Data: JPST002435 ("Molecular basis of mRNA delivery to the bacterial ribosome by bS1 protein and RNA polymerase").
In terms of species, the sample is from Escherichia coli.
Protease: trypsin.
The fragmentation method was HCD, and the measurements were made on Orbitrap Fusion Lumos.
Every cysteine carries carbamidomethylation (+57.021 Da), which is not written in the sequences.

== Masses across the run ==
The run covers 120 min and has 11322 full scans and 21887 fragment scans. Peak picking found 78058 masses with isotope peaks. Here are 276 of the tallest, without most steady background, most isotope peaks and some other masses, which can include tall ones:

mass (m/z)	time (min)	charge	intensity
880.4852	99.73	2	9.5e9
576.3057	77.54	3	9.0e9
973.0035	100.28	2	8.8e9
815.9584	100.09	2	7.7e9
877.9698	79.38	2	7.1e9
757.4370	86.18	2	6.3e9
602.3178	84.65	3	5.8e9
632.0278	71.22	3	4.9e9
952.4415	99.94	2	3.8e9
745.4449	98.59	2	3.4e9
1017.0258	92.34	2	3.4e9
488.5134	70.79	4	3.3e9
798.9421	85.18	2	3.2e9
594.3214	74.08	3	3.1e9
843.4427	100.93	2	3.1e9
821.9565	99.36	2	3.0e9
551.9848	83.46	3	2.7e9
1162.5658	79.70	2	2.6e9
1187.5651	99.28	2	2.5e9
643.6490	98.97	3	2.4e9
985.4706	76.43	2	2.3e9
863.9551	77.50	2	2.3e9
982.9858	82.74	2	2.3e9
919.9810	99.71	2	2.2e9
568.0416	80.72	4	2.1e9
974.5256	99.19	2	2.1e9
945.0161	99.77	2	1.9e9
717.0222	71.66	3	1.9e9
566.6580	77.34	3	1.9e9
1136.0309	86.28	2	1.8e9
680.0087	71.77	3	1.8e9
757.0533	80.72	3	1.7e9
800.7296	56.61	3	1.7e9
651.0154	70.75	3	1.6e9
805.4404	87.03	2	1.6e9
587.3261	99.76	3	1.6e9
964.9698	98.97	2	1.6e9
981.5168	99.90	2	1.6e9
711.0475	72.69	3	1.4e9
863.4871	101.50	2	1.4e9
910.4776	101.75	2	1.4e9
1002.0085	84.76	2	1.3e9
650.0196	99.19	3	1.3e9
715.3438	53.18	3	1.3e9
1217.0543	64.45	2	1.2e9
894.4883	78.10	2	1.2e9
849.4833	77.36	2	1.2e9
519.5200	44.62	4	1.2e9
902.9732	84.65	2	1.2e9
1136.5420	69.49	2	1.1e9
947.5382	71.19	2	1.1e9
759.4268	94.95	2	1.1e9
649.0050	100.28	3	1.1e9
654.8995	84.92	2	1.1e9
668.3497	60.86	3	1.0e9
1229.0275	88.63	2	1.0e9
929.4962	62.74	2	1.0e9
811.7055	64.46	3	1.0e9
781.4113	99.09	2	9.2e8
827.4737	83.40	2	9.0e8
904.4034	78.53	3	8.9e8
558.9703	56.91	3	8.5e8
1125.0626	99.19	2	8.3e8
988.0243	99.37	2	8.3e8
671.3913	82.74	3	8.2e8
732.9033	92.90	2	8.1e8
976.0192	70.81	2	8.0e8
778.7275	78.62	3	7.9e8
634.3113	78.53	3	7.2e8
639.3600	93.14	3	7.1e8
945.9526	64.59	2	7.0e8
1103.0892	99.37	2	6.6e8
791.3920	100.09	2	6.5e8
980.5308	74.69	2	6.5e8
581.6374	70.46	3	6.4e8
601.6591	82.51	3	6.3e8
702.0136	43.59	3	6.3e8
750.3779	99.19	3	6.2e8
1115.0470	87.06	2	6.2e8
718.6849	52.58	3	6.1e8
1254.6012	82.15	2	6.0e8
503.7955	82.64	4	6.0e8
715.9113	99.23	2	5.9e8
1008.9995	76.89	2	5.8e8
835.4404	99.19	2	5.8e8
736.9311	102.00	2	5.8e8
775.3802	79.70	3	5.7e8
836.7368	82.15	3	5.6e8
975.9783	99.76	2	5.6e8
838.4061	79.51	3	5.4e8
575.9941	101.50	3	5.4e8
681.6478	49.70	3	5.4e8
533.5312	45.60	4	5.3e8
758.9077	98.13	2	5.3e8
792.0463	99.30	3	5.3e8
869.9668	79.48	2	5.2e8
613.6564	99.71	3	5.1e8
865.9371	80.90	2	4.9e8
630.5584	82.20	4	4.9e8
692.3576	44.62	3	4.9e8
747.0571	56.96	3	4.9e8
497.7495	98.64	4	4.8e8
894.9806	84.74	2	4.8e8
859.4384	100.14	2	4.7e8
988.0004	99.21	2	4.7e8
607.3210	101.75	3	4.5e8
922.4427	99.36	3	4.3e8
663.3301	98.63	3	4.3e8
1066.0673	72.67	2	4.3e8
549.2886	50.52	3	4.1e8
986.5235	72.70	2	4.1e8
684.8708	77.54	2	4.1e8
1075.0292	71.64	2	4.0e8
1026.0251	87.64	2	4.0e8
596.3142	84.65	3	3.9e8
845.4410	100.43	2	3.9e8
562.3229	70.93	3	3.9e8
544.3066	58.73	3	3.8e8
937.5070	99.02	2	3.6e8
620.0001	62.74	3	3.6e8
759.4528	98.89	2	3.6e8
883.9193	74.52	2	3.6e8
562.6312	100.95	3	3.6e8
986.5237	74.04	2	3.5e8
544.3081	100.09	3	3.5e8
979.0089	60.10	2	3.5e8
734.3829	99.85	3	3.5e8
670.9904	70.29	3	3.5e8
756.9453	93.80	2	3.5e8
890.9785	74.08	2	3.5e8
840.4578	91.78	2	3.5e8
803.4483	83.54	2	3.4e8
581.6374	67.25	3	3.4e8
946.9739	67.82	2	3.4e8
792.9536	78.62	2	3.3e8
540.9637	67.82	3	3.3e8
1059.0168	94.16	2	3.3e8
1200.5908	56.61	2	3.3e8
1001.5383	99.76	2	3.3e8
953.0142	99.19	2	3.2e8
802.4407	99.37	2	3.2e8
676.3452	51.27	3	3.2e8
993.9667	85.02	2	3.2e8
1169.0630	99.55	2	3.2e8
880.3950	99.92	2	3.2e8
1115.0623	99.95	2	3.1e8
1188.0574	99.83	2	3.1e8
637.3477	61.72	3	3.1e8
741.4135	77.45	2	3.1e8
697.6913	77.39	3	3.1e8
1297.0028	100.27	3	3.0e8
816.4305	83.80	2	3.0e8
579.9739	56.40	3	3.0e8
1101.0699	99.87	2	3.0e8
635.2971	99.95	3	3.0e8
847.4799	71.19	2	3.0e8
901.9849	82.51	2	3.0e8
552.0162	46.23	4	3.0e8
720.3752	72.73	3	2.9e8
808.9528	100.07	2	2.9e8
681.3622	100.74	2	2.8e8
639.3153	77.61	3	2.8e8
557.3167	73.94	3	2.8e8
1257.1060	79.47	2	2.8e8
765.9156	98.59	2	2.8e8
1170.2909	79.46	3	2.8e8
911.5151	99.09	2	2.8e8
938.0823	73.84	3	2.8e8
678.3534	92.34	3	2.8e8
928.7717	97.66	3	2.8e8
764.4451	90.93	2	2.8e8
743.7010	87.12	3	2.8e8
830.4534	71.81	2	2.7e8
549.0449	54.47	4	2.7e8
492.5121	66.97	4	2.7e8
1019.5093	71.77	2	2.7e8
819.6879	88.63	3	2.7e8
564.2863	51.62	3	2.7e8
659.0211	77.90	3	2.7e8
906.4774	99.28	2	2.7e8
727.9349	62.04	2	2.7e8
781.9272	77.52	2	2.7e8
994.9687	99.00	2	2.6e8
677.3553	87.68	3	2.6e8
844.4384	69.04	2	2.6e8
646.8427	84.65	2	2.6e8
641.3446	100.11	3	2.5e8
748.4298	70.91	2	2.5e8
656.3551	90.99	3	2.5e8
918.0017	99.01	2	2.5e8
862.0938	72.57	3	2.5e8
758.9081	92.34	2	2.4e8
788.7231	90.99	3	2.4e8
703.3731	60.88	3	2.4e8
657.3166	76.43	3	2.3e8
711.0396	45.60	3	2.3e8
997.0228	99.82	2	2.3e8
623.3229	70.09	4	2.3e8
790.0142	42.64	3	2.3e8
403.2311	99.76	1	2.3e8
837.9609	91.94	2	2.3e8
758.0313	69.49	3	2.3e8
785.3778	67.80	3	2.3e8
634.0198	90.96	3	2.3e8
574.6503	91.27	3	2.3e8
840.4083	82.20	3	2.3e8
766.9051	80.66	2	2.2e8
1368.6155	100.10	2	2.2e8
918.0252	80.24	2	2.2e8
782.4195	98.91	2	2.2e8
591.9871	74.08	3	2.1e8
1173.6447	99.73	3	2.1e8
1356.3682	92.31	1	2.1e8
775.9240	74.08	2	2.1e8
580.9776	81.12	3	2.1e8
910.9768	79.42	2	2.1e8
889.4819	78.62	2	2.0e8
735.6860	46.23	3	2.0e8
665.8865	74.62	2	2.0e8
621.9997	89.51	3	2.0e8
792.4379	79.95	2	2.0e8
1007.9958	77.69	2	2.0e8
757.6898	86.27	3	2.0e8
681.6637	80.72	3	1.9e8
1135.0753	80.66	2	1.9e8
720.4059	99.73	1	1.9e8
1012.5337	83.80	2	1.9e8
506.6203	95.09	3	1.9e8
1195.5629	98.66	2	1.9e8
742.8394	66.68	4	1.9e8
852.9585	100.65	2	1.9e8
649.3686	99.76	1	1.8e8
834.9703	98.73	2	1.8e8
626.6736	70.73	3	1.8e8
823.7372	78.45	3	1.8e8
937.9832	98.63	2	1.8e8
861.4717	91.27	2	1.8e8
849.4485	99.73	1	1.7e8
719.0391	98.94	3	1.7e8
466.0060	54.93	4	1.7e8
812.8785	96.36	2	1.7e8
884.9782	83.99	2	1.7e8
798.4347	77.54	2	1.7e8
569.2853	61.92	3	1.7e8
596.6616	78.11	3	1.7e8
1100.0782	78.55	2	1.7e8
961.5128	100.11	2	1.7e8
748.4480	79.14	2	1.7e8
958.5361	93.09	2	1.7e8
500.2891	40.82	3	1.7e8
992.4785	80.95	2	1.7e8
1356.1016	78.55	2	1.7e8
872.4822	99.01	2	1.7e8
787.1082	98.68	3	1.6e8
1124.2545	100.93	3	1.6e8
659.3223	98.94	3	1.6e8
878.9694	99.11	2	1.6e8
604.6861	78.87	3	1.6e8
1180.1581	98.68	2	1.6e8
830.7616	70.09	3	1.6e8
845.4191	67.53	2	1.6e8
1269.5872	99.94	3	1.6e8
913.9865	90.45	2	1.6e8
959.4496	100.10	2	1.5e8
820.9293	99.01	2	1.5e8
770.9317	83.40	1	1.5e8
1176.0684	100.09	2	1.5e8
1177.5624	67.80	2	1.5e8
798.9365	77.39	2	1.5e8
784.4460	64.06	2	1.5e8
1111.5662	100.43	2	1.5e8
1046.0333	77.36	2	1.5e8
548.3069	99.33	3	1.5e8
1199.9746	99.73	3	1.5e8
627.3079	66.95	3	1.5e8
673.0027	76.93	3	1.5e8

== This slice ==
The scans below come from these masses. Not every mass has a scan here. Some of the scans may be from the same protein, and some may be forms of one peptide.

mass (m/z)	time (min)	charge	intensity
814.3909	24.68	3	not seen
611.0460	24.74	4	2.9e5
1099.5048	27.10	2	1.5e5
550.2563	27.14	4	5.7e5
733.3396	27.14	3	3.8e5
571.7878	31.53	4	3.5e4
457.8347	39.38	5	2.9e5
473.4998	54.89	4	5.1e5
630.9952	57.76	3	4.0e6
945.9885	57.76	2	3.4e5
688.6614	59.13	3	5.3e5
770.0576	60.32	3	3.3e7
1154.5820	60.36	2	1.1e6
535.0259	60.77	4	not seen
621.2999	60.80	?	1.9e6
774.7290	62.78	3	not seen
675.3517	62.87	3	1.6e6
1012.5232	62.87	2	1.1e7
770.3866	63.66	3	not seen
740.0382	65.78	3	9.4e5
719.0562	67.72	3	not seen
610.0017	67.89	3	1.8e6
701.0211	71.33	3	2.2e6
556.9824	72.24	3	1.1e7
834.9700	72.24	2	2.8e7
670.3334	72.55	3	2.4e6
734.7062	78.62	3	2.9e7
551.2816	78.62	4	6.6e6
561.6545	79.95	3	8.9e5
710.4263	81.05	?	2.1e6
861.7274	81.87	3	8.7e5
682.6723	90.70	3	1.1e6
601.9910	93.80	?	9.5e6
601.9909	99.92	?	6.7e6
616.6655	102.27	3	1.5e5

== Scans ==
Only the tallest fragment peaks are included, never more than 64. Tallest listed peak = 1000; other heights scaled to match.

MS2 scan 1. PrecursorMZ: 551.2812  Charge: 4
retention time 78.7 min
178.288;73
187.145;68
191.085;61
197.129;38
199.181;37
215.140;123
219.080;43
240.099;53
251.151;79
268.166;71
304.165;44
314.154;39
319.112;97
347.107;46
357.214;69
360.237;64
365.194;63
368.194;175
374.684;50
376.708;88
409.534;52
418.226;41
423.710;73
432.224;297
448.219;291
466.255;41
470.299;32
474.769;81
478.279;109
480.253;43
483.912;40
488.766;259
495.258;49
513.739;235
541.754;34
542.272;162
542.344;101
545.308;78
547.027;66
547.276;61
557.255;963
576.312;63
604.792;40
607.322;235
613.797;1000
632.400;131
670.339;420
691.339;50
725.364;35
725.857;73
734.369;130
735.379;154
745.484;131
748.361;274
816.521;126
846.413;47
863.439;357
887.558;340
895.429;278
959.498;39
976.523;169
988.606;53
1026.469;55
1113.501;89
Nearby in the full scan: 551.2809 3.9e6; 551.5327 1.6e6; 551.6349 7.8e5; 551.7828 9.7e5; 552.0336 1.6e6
Sequence: LHNIEQQLLSMFGDTDGKR (99%)
Source protein: Dye-decolorizing peroxidase YfeX (yfeX, Q8XBI9)
Peak assignments:
191.085,internal SM-CO
219.080,internal SM
251.151,b2
304.165,b5^2
360.237,y3
365.194,b3
368.194,b6^2
374.684,y7^2
409.534,y11^3
423.710,b7-NH3^2
432.224,b7^2
448.219,y8^2
478.279,b4
480.253,b8-NH3^2
488.766,b8^2
513.739,y9^2
545.308,b9^2
547.027,precursor-NH3^4
547.276,precursor-NH3^4 M+1
557.255,y10^2
576.312,y5
604.792,y11-H2O^2
607.322,b5
613.797,y11^2
670.339,y12^2
691.339,y6
725.364,y13-H2O^2
725.857,y13-NH3^2
734.369,y13^2
735.379,b6
748.361,y7
846.413,b7-NH3
863.439,b7
895.429,y8
959.498,b8-NH3
976.523,b8
1026.469,y9
1113.501,y10

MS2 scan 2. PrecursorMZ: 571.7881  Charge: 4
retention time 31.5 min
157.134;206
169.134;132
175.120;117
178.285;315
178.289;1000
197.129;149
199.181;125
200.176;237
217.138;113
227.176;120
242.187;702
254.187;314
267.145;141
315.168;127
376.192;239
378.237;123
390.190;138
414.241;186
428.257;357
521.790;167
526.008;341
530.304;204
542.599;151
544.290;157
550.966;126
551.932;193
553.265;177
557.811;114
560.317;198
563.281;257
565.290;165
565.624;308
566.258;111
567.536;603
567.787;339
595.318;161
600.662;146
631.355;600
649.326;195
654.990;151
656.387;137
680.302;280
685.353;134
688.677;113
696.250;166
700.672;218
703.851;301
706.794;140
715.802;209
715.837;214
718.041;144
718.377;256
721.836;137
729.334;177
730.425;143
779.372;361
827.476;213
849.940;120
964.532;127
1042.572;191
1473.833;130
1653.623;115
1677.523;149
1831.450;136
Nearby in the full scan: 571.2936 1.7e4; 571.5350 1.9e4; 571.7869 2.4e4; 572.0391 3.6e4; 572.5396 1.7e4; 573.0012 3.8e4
Sequence: ALHDENVVW[Dioxidation]HSHPVTVQQR (85%) / other (15%)
Source protein: Adenylyl-sulfate kinase (cysC, P0A6J2)
Peak assignments:
157.134,a2
175.120,y1
390.190,b7^2
414.241,y7^2
530.304,y4
551.932,b14^3
566.258,b5
567.536,precursor-NH3^4
567.787,precursor-NH3^4 M+1
631.355,y5
654.990,y16^3
680.302,b6
700.672,y17^3
703.851,y11^2
729.334,b12^2
730.425,y6
779.372,b7
827.476,y7
964.532,y8

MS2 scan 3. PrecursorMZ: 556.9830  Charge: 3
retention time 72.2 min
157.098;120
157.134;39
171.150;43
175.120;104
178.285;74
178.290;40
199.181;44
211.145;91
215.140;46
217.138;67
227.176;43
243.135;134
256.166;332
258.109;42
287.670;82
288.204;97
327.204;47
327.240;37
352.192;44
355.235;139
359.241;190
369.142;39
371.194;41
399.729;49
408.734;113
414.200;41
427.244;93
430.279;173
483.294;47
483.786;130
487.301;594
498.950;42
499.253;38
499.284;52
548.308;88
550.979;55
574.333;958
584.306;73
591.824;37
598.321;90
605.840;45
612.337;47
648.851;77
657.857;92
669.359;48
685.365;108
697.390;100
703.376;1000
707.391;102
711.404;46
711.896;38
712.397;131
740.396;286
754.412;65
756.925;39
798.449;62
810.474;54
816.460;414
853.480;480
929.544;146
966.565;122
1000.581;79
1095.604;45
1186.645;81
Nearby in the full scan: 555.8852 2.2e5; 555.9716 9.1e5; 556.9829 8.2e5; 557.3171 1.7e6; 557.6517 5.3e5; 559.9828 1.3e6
Sequence: GVVVQDAALLESGAAIR (99%)
Source protein: Uncharacterized tRNA/rRNA methyltransferase YfiF (yfiF, P0AGJ6)
Peak assignments:
157.098,b2
175.120,y1
199.181,internal LL-CO
215.140,internal LE-CO
227.176,internal LL
243.135,internal LE
256.166,b3
258.109,internal DAA
287.670,y6^2
288.204,y2
327.204,internal VVQ
327.240,a4
352.192,y7^2
355.235,b4
359.241,y3
371.194,internal DAAL
399.729,y8-H2O^2
408.734,y8^2
414.200,internal VQDA
430.279,y4
483.294,b5
487.301,y5
550.979,precursor-H2O^3
574.333,y6
598.321,b6
648.851,y13-H2O^2
657.857,y13^2
669.359,b7
685.365,y7-H2O
703.376,y7
707.391,y14^2
712.397,a8
740.396,b8
756.925,y15^2
798.449,y8-H2O
816.460,y8
853.480,b9
929.544,y9
966.565,b10
1000.581,y10
1095.604,b11
1186.645,y12

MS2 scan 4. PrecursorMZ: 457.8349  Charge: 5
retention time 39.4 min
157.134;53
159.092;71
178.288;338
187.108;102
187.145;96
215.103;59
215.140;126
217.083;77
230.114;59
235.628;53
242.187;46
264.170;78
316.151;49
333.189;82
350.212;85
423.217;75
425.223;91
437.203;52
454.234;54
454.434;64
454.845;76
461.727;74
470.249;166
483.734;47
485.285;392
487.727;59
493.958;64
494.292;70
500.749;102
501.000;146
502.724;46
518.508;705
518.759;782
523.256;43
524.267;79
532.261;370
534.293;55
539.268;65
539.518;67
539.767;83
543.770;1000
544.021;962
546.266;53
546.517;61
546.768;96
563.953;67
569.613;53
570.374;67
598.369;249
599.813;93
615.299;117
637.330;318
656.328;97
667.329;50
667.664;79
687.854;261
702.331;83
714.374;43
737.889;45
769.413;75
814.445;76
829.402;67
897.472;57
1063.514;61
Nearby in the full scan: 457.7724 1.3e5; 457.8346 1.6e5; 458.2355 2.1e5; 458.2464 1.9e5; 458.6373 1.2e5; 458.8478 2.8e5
Sequence: ITAGVHAENGHMAVQLWHTGR (99%)
Source protein: N-ethylmaleimide reductase (nemA, P77258)
Peak assignments:
159.092,imm(W)
187.145,a2
215.140,b2
235.628,y4^2
333.189,y3
454.234,precursor-H2O^5
454.434,precursor-NH3^5
470.249,y4
534.293,y9^2
569.613,y15^3
599.813,y10^2
615.299,y16^3
656.328,y5
667.329,y18^3
667.664,y18^3 M+1
687.854,y12-H2O^2
769.413,y6
897.472,y7

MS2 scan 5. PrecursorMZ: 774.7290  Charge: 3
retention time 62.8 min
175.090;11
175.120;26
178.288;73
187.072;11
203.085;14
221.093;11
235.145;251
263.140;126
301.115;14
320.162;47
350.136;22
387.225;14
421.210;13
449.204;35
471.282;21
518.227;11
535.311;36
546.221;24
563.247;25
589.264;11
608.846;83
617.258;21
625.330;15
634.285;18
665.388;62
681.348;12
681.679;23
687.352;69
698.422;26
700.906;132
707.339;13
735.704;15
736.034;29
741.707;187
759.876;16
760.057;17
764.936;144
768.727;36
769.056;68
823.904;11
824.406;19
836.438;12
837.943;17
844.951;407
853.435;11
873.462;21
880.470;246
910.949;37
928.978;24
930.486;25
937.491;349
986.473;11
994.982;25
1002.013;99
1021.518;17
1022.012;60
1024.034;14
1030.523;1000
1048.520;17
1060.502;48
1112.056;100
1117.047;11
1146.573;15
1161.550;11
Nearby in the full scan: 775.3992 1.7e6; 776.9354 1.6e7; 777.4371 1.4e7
Sequence: VYGENACQALFQSRPE[Methyl]AIVR (80%) / other (20%)
Source protein: Uncharacterized tRNA/rRNA methyltransferase YfiF (yfiF, P0AGJ6), if the peptide is right
Peak assignments:
175.120,y1
187.072,internal GE
221.093,internal YG
235.145,a2
263.140,b2
301.115,internal GEN
320.162,b3
350.136,internal YGE
421.210,a4
449.204,b4
471.282,y8^2
535.311,y9^2
546.221,b5-NH3
563.247,b5
608.846,y10^2
617.258,b6-NH3
634.285,b6
665.388,y11^2
687.352,y18^3
698.422,y6
700.906,y12^2
741.707,y19^3
764.936,y13^2
768.727,precursor-H2O^3
769.056,precursor-NH3^3
836.438,y14-NH3^2
844.951,y14^2
880.470,y15^2
928.978,y16-NH3^2
937.491,y16^2
1002.013,y17^2
1021.518,y18-H2O^2
1022.012,y18-NH3^2
1030.523,y18^2
1112.056,y19^2

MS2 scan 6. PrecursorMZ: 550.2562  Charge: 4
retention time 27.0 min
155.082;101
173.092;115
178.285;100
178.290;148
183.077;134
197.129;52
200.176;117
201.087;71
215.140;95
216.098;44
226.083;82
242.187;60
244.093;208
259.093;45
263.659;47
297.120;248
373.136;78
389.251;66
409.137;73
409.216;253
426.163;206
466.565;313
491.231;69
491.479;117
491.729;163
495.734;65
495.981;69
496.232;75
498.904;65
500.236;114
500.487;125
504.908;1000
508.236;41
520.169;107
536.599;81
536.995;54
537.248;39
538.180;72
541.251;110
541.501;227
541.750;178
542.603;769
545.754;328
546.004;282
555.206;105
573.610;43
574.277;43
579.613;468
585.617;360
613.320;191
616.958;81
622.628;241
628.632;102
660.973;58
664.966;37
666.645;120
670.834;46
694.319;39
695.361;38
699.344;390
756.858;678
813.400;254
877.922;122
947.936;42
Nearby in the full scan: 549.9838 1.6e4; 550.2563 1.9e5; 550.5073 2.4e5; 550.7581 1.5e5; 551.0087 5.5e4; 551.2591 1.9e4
Sequence: EANEEIDGDERPETSHLTR (99%)
Source protein: Dye-decolorizing peroxidase YfeX (yfeX, Q8XBI9)
Peak assignments:
173.092,a2
183.077,b2-H2O
197.129,internal LT-H2O
201.087,b2
215.140,internal LT
216.098,internal NE-CO
226.083,internal NE-H2O
244.093,internal NE
259.093,internal EE
263.659,y4^2
297.120,b3-H2O
373.136,internal NEE
389.251,y3
409.216,y10^3
426.163,b4-H2O
466.565,y12^3
500.236,y17^4
500.487,y17^4 M+1
504.908,y13^3
542.603,y14^3
545.754,precursor-H2O^4
546.004,precursor-NH3^4
555.206,b5-H2O
585.617,y15^3
613.320,y10^2
628.632,y16^3
666.645,y17^3
670.834,y11^2
699.344,y12^2
756.858,y13^2
813.400,y14^2
877.922,y15^2

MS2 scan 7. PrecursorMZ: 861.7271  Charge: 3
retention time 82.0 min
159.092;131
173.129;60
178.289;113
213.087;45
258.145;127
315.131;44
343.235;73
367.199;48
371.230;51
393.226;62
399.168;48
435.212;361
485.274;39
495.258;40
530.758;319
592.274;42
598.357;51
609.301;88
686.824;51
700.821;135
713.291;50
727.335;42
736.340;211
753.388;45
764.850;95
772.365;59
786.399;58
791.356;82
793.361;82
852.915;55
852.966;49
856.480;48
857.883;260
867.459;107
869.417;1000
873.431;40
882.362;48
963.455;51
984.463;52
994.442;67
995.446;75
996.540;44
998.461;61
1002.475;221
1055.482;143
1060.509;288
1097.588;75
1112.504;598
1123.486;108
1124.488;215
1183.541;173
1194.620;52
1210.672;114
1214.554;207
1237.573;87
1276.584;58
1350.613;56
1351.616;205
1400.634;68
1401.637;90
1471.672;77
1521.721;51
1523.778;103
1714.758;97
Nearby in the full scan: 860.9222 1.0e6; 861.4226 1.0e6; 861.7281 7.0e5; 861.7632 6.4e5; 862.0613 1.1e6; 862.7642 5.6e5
Sequence: GIAYLHMSEPDWAGGEPYTDAFR (99%)
Source protein: N-ethylmaleimide reductase (nemA, P77258)
Peak assignments:
159.092,imm(W)
213.087,internal PD
315.131,internal AGGE
393.226,y3
399.168,internal PDW
435.212,y7^2
592.274,y11^2
609.301,y5
700.821,b12^2
727.335,b13-H2O^2
736.340,b13^2
764.850,b14^2
772.365,y6
786.399,b7
791.356,y14^2
793.361,b15^2
857.883,b16^2
869.417,y7
873.431,b8
984.463,b9-H2O
998.461,y8
1002.475,b9
1055.482,y9
1112.504,y10
1183.541,y11
1214.554,b11
1351.616,y12-H2O
1400.634,b12
1401.637,b12 M+1
1471.672,b13
1714.758,b16

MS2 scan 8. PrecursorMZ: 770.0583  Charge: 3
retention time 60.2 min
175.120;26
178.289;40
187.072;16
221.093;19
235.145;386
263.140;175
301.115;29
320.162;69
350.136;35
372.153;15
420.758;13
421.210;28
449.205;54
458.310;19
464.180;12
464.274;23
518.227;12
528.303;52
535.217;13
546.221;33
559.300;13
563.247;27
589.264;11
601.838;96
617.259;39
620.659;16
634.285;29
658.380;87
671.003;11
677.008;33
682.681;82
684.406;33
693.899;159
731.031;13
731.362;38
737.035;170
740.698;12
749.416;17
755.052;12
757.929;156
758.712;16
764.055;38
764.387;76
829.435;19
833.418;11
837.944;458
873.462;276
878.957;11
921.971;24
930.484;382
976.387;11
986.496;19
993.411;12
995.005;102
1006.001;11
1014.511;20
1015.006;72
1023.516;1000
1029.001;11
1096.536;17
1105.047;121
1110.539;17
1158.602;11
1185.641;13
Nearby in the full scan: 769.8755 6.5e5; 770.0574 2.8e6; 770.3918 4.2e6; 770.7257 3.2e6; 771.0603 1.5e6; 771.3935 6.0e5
Sequence: VYGENACQALFQSRPEAIVR (99%)
Source protein: Uncharacterized tRNA/rRNA methyltransferase YfiF (yfiF, P0AGJ6)
Peak assignments:
175.120,y1
187.072,internal GE
221.093,internal YG
235.145,a2
263.140,b2
301.115,internal GEN
320.162,b3
350.136,internal YGE
372.153,internal GENA
420.758,y7^2
421.210,a4
449.205,b4
458.310,y4
464.180,internal YGEN
464.274,y8^2
528.303,y9^2
546.221,b5-NH3
563.247,b5
601.838,y10^2
617.259,b6-NH3
634.285,b6
658.380,y11^2
682.681,y18^3
684.406,y6
693.899,y12^2
737.035,y19^3
749.416,y13-NH3^2
757.929,y13^2
764.055,precursor-H2O^3
764.387,precursor-NH3^3
829.435,y14-NH3^2
837.944,y14^2
873.462,y15^2
921.971,y16-NH3^2
930.484,y16^2
976.387,b9-NH3
986.496,y17-NH3^2
993.411,b9
995.005,y17^2
1014.511,y18-H2O^2
1015.006,y18-NH3^2
1023.516,y18^2
1096.536,y19-NH3^2
1105.047,y19^2
1185.641,y10-NH3

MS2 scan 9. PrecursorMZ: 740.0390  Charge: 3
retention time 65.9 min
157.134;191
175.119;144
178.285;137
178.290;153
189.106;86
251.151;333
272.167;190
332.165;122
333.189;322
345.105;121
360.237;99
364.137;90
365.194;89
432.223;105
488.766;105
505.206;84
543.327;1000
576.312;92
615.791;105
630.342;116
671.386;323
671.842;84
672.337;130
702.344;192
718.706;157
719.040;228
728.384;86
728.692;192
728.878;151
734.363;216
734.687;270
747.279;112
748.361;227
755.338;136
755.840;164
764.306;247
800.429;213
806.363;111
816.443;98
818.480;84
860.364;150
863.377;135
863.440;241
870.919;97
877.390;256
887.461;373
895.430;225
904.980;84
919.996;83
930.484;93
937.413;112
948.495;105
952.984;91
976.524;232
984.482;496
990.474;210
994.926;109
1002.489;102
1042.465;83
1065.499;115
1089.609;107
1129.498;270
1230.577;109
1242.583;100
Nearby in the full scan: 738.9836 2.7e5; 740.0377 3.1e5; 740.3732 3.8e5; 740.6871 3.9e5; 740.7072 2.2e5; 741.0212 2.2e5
Compared with scan 1, this peptide measures about 16.00 Da heavier. Recurring here: scan 1's b7, b7^2, b8, b8^2, y3, y5, y7 and y8. Shifted by that mass: scan 1's y9 to 1042.465, y10 to 1129.498.
Sequence: LHNIEQQLLSM[Oxidation]FGDTDGKR (99%)
Source protein: Dye-decolorizing peroxidase YfeX (yfeX, Q8XBI9)
Peak assignments:
175.119,y1
251.151,b2
360.237,y3
365.194,b3
432.223,b7^2
488.766,b8^2
576.312,y5
702.344,y18^3
718.706,precursor-CH4SO^3
719.040,precursor-CH4SO^3 M+1
734.363,precursor-NH3^3
748.361,y7
863.440,b7
870.919,y15^2
895.430,y8
976.524,b8
984.482,y17^2
1042.465,y9
1065.499,y10-CH4SO
1089.609,b9
1129.498,y10
1242.583,y11

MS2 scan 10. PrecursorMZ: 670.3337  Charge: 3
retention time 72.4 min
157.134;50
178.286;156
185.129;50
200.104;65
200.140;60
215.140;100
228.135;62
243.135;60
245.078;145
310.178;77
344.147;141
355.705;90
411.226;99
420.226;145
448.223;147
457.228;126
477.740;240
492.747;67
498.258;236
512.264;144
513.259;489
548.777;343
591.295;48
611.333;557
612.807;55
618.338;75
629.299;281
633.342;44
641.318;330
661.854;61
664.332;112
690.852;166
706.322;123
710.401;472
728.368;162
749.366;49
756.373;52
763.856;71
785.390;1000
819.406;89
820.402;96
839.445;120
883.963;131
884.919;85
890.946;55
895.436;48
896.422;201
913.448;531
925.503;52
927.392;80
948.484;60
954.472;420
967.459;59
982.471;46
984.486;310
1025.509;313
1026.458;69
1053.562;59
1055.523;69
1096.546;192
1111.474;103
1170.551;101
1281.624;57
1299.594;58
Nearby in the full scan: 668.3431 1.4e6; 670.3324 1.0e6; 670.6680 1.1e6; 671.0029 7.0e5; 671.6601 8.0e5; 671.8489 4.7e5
Sequence: HNLFVVEDAAQGVMSTYK (99%)
Source protein: dTDP-4-amino-4,6-dideoxygalactose transaminase (wecE, P27833)
Peak assignments:
200.104,internal AQ
200.140,internal NL-CO
228.135,internal NL
245.078,internal ED
310.178,y2
344.147,internal VED
355.705,b6^2
411.226,y3
420.226,b7^2
448.223,y8-H2O^2
457.228,y8^2
477.740,b8^2
492.747,y9^2
498.258,y4
512.264,b4
513.259,b9^2
548.777,b10^2
611.333,b5
612.807,b11^2
629.299,y5
641.318,b12^2
664.332,precursor-H2O^3
690.852,b13^2
710.401,b6
728.368,y6
749.366,y14^2
756.373,b14^2
785.390,y7
839.445,b7
895.436,y8-H2O
896.422,y8-NH3
913.448,y8
954.472,b8
967.459,y9-NH3
984.486,y9
1025.509,b9
1055.523,y10
1096.546,b10
1170.551,y11
1281.624,b12
1299.594,y12

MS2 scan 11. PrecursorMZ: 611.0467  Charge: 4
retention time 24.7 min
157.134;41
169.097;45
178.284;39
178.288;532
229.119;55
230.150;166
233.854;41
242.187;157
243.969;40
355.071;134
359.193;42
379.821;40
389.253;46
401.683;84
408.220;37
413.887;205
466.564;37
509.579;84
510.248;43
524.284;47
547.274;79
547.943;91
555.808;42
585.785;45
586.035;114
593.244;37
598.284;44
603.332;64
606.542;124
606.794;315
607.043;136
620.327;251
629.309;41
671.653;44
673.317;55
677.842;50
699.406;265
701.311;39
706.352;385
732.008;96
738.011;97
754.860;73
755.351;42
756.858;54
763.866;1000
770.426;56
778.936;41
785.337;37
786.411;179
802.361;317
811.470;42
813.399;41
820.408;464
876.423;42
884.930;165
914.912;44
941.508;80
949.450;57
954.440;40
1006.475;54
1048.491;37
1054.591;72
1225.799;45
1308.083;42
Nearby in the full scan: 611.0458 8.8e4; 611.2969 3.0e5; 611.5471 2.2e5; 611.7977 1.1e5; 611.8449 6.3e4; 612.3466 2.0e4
Sequence: TKEANEEIDGDERPE[Methyl]TSHLTR (50%) / TKEANEEIDGDER[Methyl]PETSHLTR (30%) / TKEANEEIDGDE[Methyl]RPETSHLTR (5%) / other (15%)
The site of the modification is ambiguous.
Source protein: Dye-decolorizing peroxidase YfeX (yfeX, Q8XBI9)
Peak assignments, assuming the first:
229.119,internal ID
230.150,b2
359.193,b3
389.253,y3
401.683,b7^2
413.887,y10^3
509.579,y13^3
547.274,y14^3
555.808,y9^2
585.785,y20^4
586.035,y20^4 M+1
606.542,precursor-H2O^4
606.794,precursor-NH3^4
607.043,precursor-NH3^4 M+1
620.327,y10^2
673.317,b6
677.842,y11^2
706.352,y12^2
738.011,y19^3
754.860,y13-H2O^2
755.351,y13-NH3^2
763.866,y13^2
785.337,b7-NH3
802.361,b7
820.408,y14^2
876.423,y15-NH3^2
884.930,y15^2
914.912,b16^2
949.450,y16^2
1006.475,y17^2

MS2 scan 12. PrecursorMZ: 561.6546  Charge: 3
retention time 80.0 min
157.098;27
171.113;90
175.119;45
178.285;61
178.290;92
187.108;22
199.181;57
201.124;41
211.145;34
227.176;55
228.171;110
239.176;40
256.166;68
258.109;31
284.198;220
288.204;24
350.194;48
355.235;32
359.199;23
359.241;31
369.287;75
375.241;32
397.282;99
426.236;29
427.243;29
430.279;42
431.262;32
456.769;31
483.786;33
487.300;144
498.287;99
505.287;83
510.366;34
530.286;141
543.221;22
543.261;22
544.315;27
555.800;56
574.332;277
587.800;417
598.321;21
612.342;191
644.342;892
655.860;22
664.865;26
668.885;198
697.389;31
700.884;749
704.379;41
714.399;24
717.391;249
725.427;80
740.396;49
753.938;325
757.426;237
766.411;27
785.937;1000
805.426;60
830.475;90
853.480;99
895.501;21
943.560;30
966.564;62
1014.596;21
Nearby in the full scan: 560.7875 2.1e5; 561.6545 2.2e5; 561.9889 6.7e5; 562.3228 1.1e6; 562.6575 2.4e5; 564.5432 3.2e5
Against scan 3, this peptide measures about 14.01 Da heavier. Recurring here: that scan's b9, b10, y1, y2, y3, y4, y5 and y6. Shifted by that mass, divided by the ion's charge: that scan's y7 to 717.391, y7^2 to 359.199, y8 to 830.475, y9 to 943.560, y10 to 1014.596.
Sequence: GVVVQDAALLE[Methyl]SGAAIR (90%)
Source protein: Uncharacterized tRNA/rRNA methyltransferase YfiF (yfiF, P0AGJ6)
Peak assignments:
157.098,b2
175.119,y1
228.171,a3
256.166,b3
258.109,internal DAA
288.204,y2
350.194,y7-H2O^2
355.235,b4
359.199,y7^2
359.241,y3
430.279,y4
487.300,y5
574.332,y6
598.321,b6
655.860,y13-H2O^2
664.865,y13^2
714.399,y14^2
717.391,y7
740.396,b8
830.475,y8
853.480,b9
943.560,y9
966.564,b10
1014.596,y10

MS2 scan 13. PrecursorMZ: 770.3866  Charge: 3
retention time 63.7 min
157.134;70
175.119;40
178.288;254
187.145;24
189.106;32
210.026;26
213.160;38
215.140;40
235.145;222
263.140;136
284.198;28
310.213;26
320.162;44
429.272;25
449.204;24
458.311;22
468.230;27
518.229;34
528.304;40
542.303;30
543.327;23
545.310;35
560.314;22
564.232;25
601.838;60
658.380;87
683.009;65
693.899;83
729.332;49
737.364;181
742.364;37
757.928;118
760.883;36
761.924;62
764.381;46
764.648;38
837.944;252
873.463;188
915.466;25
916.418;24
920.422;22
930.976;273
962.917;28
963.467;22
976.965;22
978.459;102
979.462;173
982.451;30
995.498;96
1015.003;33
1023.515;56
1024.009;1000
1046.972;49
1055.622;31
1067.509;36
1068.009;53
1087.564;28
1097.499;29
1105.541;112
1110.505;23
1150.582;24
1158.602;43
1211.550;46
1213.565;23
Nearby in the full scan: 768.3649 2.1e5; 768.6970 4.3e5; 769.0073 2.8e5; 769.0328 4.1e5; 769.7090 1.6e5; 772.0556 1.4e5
Compared with scan 8, this peptide measures about 0.98 Da heavier. Recurring here: scan 8's y4, y9^2, y10^2, y11^2, y12^2, y13^2, y14^2 and y15^2. Moved by the same mass, divided by the ion's charge: scan 8's b5 to 564.232, y16^2 to 930.976, y17^2 to 995.498, y18^2 to 1024.009, y18^3 to 683.009.
Sequence: VYGEN[Deamidated]ACQALFQSRPEAIVR (99%)
Source protein: Uncharacterized tRNA/rRNA methyltransferase YfiF (yfiF, P0AGJ6)
Peak assignments:
175.119,y1
213.160,internal IV
235.145,a2
263.140,b2
284.198,internal AIV
320.162,b3
449.204,b4
458.311,y4
528.304,y9^2
564.232,b5
601.838,y10^2
658.380,y11^2
683.009,y18^3
693.899,y12^2
737.364,y19^3
757.928,y13^2
764.381,precursor-H2O^3
837.944,y14^2
873.463,y15^2
930.976,y16^2
995.498,y17^2
1015.003,y18-H2O^2
1024.009,y18^2
1105.541,y19^2

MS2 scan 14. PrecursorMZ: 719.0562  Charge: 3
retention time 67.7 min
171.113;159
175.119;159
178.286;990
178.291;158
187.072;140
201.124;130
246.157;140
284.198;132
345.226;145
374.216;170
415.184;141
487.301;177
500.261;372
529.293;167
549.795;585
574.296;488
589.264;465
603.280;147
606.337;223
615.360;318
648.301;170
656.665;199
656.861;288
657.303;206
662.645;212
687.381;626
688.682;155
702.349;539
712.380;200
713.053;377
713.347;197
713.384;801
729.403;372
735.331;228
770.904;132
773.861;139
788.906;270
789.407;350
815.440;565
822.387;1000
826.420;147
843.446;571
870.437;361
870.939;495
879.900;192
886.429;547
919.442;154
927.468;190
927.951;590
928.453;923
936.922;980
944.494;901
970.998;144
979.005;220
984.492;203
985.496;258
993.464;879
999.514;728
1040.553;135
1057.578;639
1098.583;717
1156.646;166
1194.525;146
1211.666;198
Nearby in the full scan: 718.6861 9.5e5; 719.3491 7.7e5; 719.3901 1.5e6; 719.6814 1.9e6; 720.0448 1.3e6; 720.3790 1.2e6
Sequence: LDRDSEGLLVLTNNGALQAR (99%)
Source protein: Ribosomal large subunit pseudouridine synthase E (rluE, Q8X724)
Peak assignments:
171.113,internal GL
175.119,y1
187.072,internal EG
201.124,a2
246.157,y2
284.198,internal GLL
374.216,y3
487.301,y4
500.261,b9^2
529.293,y10^2
549.795,b10^2
606.337,b11^2
615.360,y6
656.861,b12^2
712.380,y7-NH3
713.053,precursor-H2O^3
713.384,precursor-NH3^3
729.403,y7
770.904,b14^2
826.420,y8-NH3
843.446,y8
886.429,b8
927.468,y9-NH3
944.494,y9
999.514,b9
1040.553,y10-NH3
1057.578,y10
1098.583,b10
1156.646,y11
1211.666,b11

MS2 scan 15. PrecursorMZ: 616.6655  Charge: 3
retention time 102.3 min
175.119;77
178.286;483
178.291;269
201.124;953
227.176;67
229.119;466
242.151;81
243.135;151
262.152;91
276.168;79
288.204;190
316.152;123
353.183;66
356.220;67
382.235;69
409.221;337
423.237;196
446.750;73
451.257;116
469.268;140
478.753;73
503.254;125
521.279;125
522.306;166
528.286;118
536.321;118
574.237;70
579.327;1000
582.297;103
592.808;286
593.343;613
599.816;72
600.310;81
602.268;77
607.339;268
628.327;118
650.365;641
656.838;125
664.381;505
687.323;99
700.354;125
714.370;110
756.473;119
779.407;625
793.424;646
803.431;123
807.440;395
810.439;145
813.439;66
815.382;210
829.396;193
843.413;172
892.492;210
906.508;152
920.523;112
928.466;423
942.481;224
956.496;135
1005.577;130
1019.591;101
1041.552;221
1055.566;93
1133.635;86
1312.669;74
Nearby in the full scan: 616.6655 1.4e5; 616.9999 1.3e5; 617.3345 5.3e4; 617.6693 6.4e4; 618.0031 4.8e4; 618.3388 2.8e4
Sequence: M[Oxidation]THKATEILTGKVM[Oxidation]QK (90%)
Source protein: Uncharacterized oxidoreductase YbbO (ybbO, P0AFP4)
Peak assignments:
521.279,y4
600.310,b11^2
807.440,y7
815.382,b7
920.523,y8
928.466,b8
1041.552,b9

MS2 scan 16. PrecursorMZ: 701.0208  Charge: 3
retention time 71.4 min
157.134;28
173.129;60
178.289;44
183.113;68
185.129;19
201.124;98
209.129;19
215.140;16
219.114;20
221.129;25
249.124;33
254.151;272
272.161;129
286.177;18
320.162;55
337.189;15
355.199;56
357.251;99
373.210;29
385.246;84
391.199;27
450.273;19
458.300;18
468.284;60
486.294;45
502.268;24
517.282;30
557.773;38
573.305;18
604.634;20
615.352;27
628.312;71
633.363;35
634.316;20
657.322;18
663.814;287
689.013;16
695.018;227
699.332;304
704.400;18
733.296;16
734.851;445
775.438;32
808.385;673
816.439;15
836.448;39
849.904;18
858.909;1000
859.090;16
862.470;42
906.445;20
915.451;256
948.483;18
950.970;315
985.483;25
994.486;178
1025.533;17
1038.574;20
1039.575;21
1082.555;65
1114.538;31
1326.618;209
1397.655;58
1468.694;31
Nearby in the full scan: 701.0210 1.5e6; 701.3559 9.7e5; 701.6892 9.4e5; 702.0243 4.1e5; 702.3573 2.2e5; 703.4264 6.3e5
Sequence: LSALTFAAPDYDRYPCLK (99%)
Source protein: 1-deoxy-D-xylulose 5-phosphate reductoisomerase (dxr, Q8X8Y1)
Peak assignments:
157.134,internal AL-CO
173.129,a2
183.113,b2-H2O
185.129,internal AL
201.124,b2
215.140,internal LT
219.114,internal FA
221.129,internal TF-CO
249.124,internal TF
254.151,b3-H2O
272.161,b3
286.177,internal ALT
320.162,internal TFA
357.251,a4
373.210,internal SALT
385.246,b4
391.199,internal TFAA
458.300,a5
468.284,b5-H2O
486.294,b5
517.282,y4
557.773,y8^2
615.352,b6-H2O
633.363,b6
634.316,y16^3
663.814,y10^2
695.018,precursor-H2O^3
699.332,y11^2
704.400,b7
734.851,y12^2
775.438,b8
808.385,y13^2
836.448,y6
849.904,y14-H2O^2
858.909,y14^2
906.445,y15-H2O^2
915.451,y15^2
950.970,y16^2
985.483,y17-H2O^2
994.486,y17^2
1114.538,y8
1326.618,y10
1397.655,y11
1468.694,y12

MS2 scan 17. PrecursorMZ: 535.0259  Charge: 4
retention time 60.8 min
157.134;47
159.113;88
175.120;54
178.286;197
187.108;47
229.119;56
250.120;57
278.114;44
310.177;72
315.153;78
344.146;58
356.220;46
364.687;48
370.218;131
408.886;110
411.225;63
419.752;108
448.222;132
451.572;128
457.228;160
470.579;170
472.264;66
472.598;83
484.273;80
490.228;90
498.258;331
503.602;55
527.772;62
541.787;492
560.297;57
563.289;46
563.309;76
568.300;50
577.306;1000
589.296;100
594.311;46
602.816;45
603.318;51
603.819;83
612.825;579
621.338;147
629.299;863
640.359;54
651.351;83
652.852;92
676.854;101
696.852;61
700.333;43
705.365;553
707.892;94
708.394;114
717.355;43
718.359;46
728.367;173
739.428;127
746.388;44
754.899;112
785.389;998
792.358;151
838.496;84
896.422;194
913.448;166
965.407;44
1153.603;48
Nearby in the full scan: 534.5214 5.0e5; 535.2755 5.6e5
Compared with scan 10, this peptide measures about 128.10 Da heavier. Shared peaks include that scan's y2, y3, y4, y5, y6, y7, y8 and y8^2. Moved by the same mass, divided by the ion's charge: that scan's b4 to 640.359 (b5 here), b5 to 739.428 (b6 here), b6 to 838.496 (b7 here), b6^2 to 419.752 (b7^2 here), b7^2 to 484.273 (b8^2 here).
Sequence: KHNLFVVEDAAQGVMSTYK (99%)
Source protein: dTDP-4-amino-4,6-dideoxygalactose transaminase (wecE, P27833)
Peak assignments:
229.119,internal VE
310.177,y2
315.153,y5^2
344.146,internal VED
364.687,y6^2
370.218,b6^2
408.886,b11^3
411.225,y3
419.752,b7^2
448.222,y8-H2O^2
451.572,b12^3
457.228,y8^2
470.579,b13^3
484.273,b8^2
498.258,y4
503.602,b14^3
541.787,b9^2
568.300,b10-H2O^2
577.306,b10^2
603.819,b11-H2O^2
612.825,b11^2
629.299,y5
640.359,b5
676.854,b12^2
696.852,b13-NH3^2
705.365,b13^2
728.367,y6
739.428,b6
746.388,b14-NH3^2
754.899,b14^2
785.389,y7
838.496,b7
896.422,y8-NH3
913.448,y8
1153.603,b10

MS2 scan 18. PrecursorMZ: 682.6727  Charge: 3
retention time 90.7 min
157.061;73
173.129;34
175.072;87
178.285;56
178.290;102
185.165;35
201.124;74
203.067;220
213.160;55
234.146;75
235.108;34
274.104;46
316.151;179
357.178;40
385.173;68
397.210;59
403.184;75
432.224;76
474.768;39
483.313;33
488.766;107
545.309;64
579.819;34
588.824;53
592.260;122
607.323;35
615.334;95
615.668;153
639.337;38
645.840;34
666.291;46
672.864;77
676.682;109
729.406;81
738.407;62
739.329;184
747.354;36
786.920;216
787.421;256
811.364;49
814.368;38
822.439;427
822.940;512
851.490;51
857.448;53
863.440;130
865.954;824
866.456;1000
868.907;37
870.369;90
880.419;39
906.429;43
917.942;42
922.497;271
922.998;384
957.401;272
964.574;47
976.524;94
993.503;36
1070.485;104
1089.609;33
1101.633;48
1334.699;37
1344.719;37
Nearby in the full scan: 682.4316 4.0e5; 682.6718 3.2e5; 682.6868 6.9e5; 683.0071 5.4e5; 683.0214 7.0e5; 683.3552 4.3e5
Against scan 1, the neutral mass is about 156.10 Da lighter. Recurring here: scan 1's b5, b7, b7^2, b8, b8^2 and b9^2. Shifted by that mass: that scan's y7 to 592.260 (y6 here), y8 to 739.329 (y7 here), y9 to 870.369 (y8 here), y10 to 957.401 (y9 here).
Sequence: LHNIEQQLLSMFGDTDGK (90%)
Source protein: Dye-decolorizing peroxidase YfeX (yfeX, Q8XBI9)
Peak assignments:
403.184,y4-NH3
432.224,b7^2
488.766,b8^2
545.309,b9^2
579.819,b10-H2O^2
588.824,b10^2
592.260,y6
607.323,b5
739.329,y7
863.440,b7
870.369,y8
957.401,y9
976.524,b8
1070.485,y10
1089.609,b9
Probable co-eluting peptide: SDLSADINEHLIVELYSK [z=3] - b2 203.067, y2 234.146, b3 316.151, y3 397.210, y5 639.337, y6 738.407, y7 851.490, y8 964.574, y9 1101.633, y11 1344.719

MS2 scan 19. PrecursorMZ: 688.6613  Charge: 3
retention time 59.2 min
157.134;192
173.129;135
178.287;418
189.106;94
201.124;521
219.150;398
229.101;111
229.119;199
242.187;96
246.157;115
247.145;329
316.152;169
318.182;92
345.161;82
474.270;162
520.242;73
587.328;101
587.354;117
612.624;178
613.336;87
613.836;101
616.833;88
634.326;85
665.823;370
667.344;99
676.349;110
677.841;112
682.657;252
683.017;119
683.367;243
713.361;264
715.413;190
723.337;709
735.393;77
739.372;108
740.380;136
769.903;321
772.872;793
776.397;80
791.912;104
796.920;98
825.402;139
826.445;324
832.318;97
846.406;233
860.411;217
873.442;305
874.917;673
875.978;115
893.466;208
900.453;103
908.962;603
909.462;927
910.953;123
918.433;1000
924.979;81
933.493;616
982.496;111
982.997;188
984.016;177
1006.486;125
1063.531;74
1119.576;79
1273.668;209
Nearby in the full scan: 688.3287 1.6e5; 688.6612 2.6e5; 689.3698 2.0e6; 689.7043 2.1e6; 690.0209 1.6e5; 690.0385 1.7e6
Sequence: DLSGFVDGTE[Methyl]NPAGEETRR (10%) / DLSGFVDGTENPAGE[Methyl]ETRR (10%) / DLSGFVDGTENPAGEE[Methyl]TRR (10%) / DLSGFVDGTENPAGEETR[Methyl]R (5%) / other (65%)
The site of the modification is ambiguous.
Source protein: Dye-decolorizing peroxidase YfeX (yfeX, Q8XBI9), if the peptide is right
Peak assignments, assuming the first:
201.124,a2
229.119,b2
316.152,b3
520.242,b5
612.624,y17^3
665.823,y12^2
682.657,precursor-H2O^3
723.337,y13^2
772.872,y14^2
846.406,y15^2
874.917,y16^2
918.433,y17^2

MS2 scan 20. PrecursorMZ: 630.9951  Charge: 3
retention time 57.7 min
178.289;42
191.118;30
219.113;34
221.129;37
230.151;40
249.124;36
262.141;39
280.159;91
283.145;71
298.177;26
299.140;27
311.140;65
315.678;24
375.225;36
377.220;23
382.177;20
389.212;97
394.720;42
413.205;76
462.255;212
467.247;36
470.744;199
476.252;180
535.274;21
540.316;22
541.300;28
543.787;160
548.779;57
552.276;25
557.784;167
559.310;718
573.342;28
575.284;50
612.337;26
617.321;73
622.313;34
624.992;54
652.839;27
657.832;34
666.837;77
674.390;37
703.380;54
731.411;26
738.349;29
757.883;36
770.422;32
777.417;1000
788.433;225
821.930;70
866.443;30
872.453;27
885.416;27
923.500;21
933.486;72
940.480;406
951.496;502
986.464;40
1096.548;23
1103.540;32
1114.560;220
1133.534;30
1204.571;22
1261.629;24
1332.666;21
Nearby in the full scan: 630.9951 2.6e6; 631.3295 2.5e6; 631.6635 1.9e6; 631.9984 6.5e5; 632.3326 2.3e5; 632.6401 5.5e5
Sequence: FTKPVTGGYYFAPSLDK (99%)
Source protein: Dye-decolorizing peroxidase YfeX (yfeX, Q8XBI9)
Peak assignments:
191.118,internal FA-CO
219.113,internal FA
221.129,a2
230.151,internal TK
249.124,b2
262.141,y2
280.159,y5^2
283.145,internal YF-CO
298.177,internal PVT
311.140,internal YF
315.678,y6^2
375.225,y3
377.220,b3
382.177,internal YFA
389.212,y7^2
394.720,b8^2
413.205,internal PSLD
462.255,y4
467.247,b9-H2O^2
470.744,y8^2
476.252,b9^2
541.300,y5-H2O
548.779,b10-H2O^2
552.276,y9^2
557.784,b10^2
559.310,y5
573.342,b5
575.284,internal PVTGGY
612.337,y6-H2O
622.313,b11-H2O^2
624.992,precursor-H2O^3
657.832,b12-H2O^2
666.837,b12^2
674.390,b6
731.411,b7
757.883,y14^2
770.422,b8-H2O
777.417,y7
788.433,b8
821.930,y15^2
872.453,y16^2
923.500,a9
933.486,b9-H2O
940.480,y8
951.496,b9
1096.548,b10-H2O
1103.540,y9
1114.560,b10
1261.629,b11
1332.666,b12

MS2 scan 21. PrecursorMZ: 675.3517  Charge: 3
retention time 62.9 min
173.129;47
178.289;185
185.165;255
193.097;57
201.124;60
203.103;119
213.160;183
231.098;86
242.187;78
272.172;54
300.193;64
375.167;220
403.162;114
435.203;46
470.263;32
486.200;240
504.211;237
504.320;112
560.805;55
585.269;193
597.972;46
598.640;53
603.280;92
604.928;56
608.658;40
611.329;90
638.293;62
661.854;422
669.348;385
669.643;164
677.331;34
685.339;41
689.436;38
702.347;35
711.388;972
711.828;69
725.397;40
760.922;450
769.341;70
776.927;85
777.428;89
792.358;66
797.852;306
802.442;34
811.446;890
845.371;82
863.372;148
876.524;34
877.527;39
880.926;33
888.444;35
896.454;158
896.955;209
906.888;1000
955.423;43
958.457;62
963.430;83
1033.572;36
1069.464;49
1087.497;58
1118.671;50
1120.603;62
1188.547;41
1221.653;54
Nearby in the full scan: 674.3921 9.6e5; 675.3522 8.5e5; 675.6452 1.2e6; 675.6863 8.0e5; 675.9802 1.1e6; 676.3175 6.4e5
Sequence: [Gln->pyro-Glu]-QAGYTVVTTSSEQGKPLFK (99%)
Source protein: Uncharacterized tRNA/rRNA methyltransferase YfiF (yfiF, P0AGJ6)
Peak assignments:
173.129,internal TV-CO
201.124,internal TV
203.103,internal TT
375.167,a4
403.162,b4
486.200,b5-H2O
504.211,b5
504.320,y4
560.805,y10^2
585.269,b6-H2O
603.280,b6
611.329,y11^2
661.854,y12^2
669.348,precursor-H2O^3
689.436,y6
702.347,b7
711.388,y13^2
760.922,y14^2
802.442,y15-H2O^2
811.446,y15^2
1033.572,y9
1120.603,y10
1221.653,y11
Probable co-eluting peptide: VLSMGDFSTELCGGTHASR [z=3] - b2 213.160, b3 300.193, y7 685.339, y8 845.371, y9 958.457, y10 1087.497, y11 1188.547

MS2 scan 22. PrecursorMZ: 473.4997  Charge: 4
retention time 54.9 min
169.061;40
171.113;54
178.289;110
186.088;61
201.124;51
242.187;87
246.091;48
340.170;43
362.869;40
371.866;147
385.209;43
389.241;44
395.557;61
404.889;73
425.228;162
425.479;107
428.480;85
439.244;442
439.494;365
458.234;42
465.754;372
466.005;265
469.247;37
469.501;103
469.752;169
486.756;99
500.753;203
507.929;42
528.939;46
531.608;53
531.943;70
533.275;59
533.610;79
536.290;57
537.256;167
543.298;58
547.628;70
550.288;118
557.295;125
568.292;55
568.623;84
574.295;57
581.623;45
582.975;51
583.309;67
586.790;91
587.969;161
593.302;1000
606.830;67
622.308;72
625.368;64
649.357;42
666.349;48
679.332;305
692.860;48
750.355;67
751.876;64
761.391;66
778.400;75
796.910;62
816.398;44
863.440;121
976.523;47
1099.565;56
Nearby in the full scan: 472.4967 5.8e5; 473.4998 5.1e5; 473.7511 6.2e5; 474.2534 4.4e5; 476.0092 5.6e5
Sequence: IGQAHDIQIHEPYLEK (75%) / other (25%)
Peak assignments:
171.113,b2
371.866,b10^3
389.241,y3
458.234,y7^2
469.247,precursor-NH3^4
507.929,y12^3
531.608,y13^3
531.943,y13^3 M+1
557.295,b10^2
574.295,y14^3
593.302,y15^3
649.357,y5
692.860,y11^2
751.876,b13^2
761.391,y12^2
778.400,y6
796.910,y13^2
863.440,b8
976.523,b9

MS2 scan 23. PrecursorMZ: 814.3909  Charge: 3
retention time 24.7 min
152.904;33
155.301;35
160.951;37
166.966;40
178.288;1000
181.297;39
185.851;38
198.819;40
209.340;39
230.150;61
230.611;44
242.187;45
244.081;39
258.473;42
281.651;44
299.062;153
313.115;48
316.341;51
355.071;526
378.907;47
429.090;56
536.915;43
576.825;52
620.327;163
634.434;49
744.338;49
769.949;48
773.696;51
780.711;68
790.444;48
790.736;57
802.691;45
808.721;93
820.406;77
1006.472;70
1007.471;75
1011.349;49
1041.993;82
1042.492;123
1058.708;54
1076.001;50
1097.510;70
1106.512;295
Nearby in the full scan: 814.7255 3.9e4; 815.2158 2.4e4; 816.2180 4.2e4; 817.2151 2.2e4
Sequence: TKEANEEIDGDERPE[Methyl]TSHLTR (25%) / TKEANEEIDGDE[Methyl]RPETSHLTR (5%) / other (70%)
The site of the modification is ambiguous.
Source protein: Dye-decolorizing peroxidase YfeX (yfeX, Q8XBI9), if the peptide is right
Peak assignments, assuming the first:
230.150,b2
620.327,y10^2
744.338,b13^2
780.711,y20^3
808.721,precursor-NH3^3
820.406,y14^2
1006.472,y17^2
1041.993,y18^2
1042.492,y18^2 M+1
1097.510,y19-H2O^2
1106.512,y19^2

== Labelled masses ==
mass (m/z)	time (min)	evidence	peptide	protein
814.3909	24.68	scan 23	TKEANEEIDGDERPE[Methyl]TSHLTR (only a guess)	yfeX, if the peptide is right
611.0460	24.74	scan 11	TKEANEEIDGDERPE[Methyl]TSHLTR (site uncertain)	yfeX
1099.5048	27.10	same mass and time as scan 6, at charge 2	EANEEIDGDERPETSHLTR	yfeX
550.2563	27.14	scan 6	EANEEIDGDERPETSHLTR	yfeX
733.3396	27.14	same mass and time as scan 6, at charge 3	EANEEIDGDERPETSHLTR	yfeX
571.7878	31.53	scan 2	ALHDENVVW[Dioxidation]HSHPVTVQQR	cysC
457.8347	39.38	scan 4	ITAGVHAENGHMAVQLWHTGR	nemA
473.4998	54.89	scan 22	IGQAHDIQIHEPYLEK (uncertain)	-
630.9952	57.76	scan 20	FTKPVTGGYYFAPSLDK	yfeX
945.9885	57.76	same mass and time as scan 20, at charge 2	FTKPVTGGYYFAPSLDK	yfeX
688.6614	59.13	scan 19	DLSGFVDGTE[Methyl]NPAGEETRR (only a guess)	yfeX, if the peptide is right
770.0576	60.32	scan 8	VYGENACQALFQSRPEAIVR	yfiF
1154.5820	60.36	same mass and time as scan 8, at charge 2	VYGENACQALFQSRPEAIVR	yfiF
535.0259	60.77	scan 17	KHNLFVVEDAAQGVMSTYK	wecE
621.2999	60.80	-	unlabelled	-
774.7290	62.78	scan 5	VYGENACQALFQSRPE[Methyl]AIVR (uncertain)	yfiF, if the peptide is right
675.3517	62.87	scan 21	[Gln->pyro-Glu]-QAGYTVVTTSSEQGKPLFK	yfiF
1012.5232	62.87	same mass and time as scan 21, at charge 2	[Gln->pyro-Glu]-QAGYTVVTTSSEQGKPLFK	yfiF
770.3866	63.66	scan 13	VYGEN[Deamidated]ACQALFQSRPEAIVR	yfiF
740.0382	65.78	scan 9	LHNIEQQLLSM[Oxidation]FGDTDGKR	yfeX
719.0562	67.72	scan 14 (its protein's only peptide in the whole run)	LDRDSEGLLVLTNNGALQAR	rluE (rests on one peptide)
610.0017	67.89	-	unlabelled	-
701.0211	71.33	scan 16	LSALTFAAPDYDRYPCLK	dxr
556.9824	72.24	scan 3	GVVVQDAALLESGAAIR	yfiF
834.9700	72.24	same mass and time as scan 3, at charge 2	GVVVQDAALLESGAAIR	yfiF
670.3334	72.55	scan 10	HNLFVVEDAAQGVMSTYK	wecE
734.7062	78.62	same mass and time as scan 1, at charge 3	LHNIEQQLLSMFGDTDGKR	yfeX
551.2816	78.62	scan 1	LHNIEQQLLSMFGDTDGKR	yfeX
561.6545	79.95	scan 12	GVVVQDAALLE[Methyl]SGAAIR	yfiF
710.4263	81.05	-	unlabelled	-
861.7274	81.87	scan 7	GIAYLHMSEPDWAGGEPYTDAFR	nemA
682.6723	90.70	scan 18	LHNIEQQLLSMFGDTDGK	yfeX
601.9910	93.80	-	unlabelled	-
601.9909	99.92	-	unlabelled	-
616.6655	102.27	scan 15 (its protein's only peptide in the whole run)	M[Oxidation]THKATEILTGKVM[Oxidation]QK	ybbO (rests on one peptide)

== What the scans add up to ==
- Scans 1, 6, 9, 11, 18 and 20: 5 peptides of Dye-decolorizing peroxidase YfeX (yfeX, Q8XBI9). These scans cover residues 198-218, 255-273 and 279-295 of its 299 residues. Scans 19 and 23 may belong here too.
- Scans 3, 8, 12, 13 and 21: 3 peptides of Uncharacterized tRNA/rRNA methyltransferase YfiF (yfiF, P0AGJ6). These scans cover residues 110-129, 225-241 and 267-285 of its 345 residues. Scan 5 may belong here too.
- Scans 4 and 7: 2 peptides of N-ethylmaleimide reductase (nemA, P77258). These scans cover residues 87-107 and 265-287 of its 365 residues.
- Scans 10 and 17: 2 peptides of dTDP-4-amino-4,6-dideoxygalactose transaminase (wecE, P27833). These scans cover residues 144-162 of its 376 residues.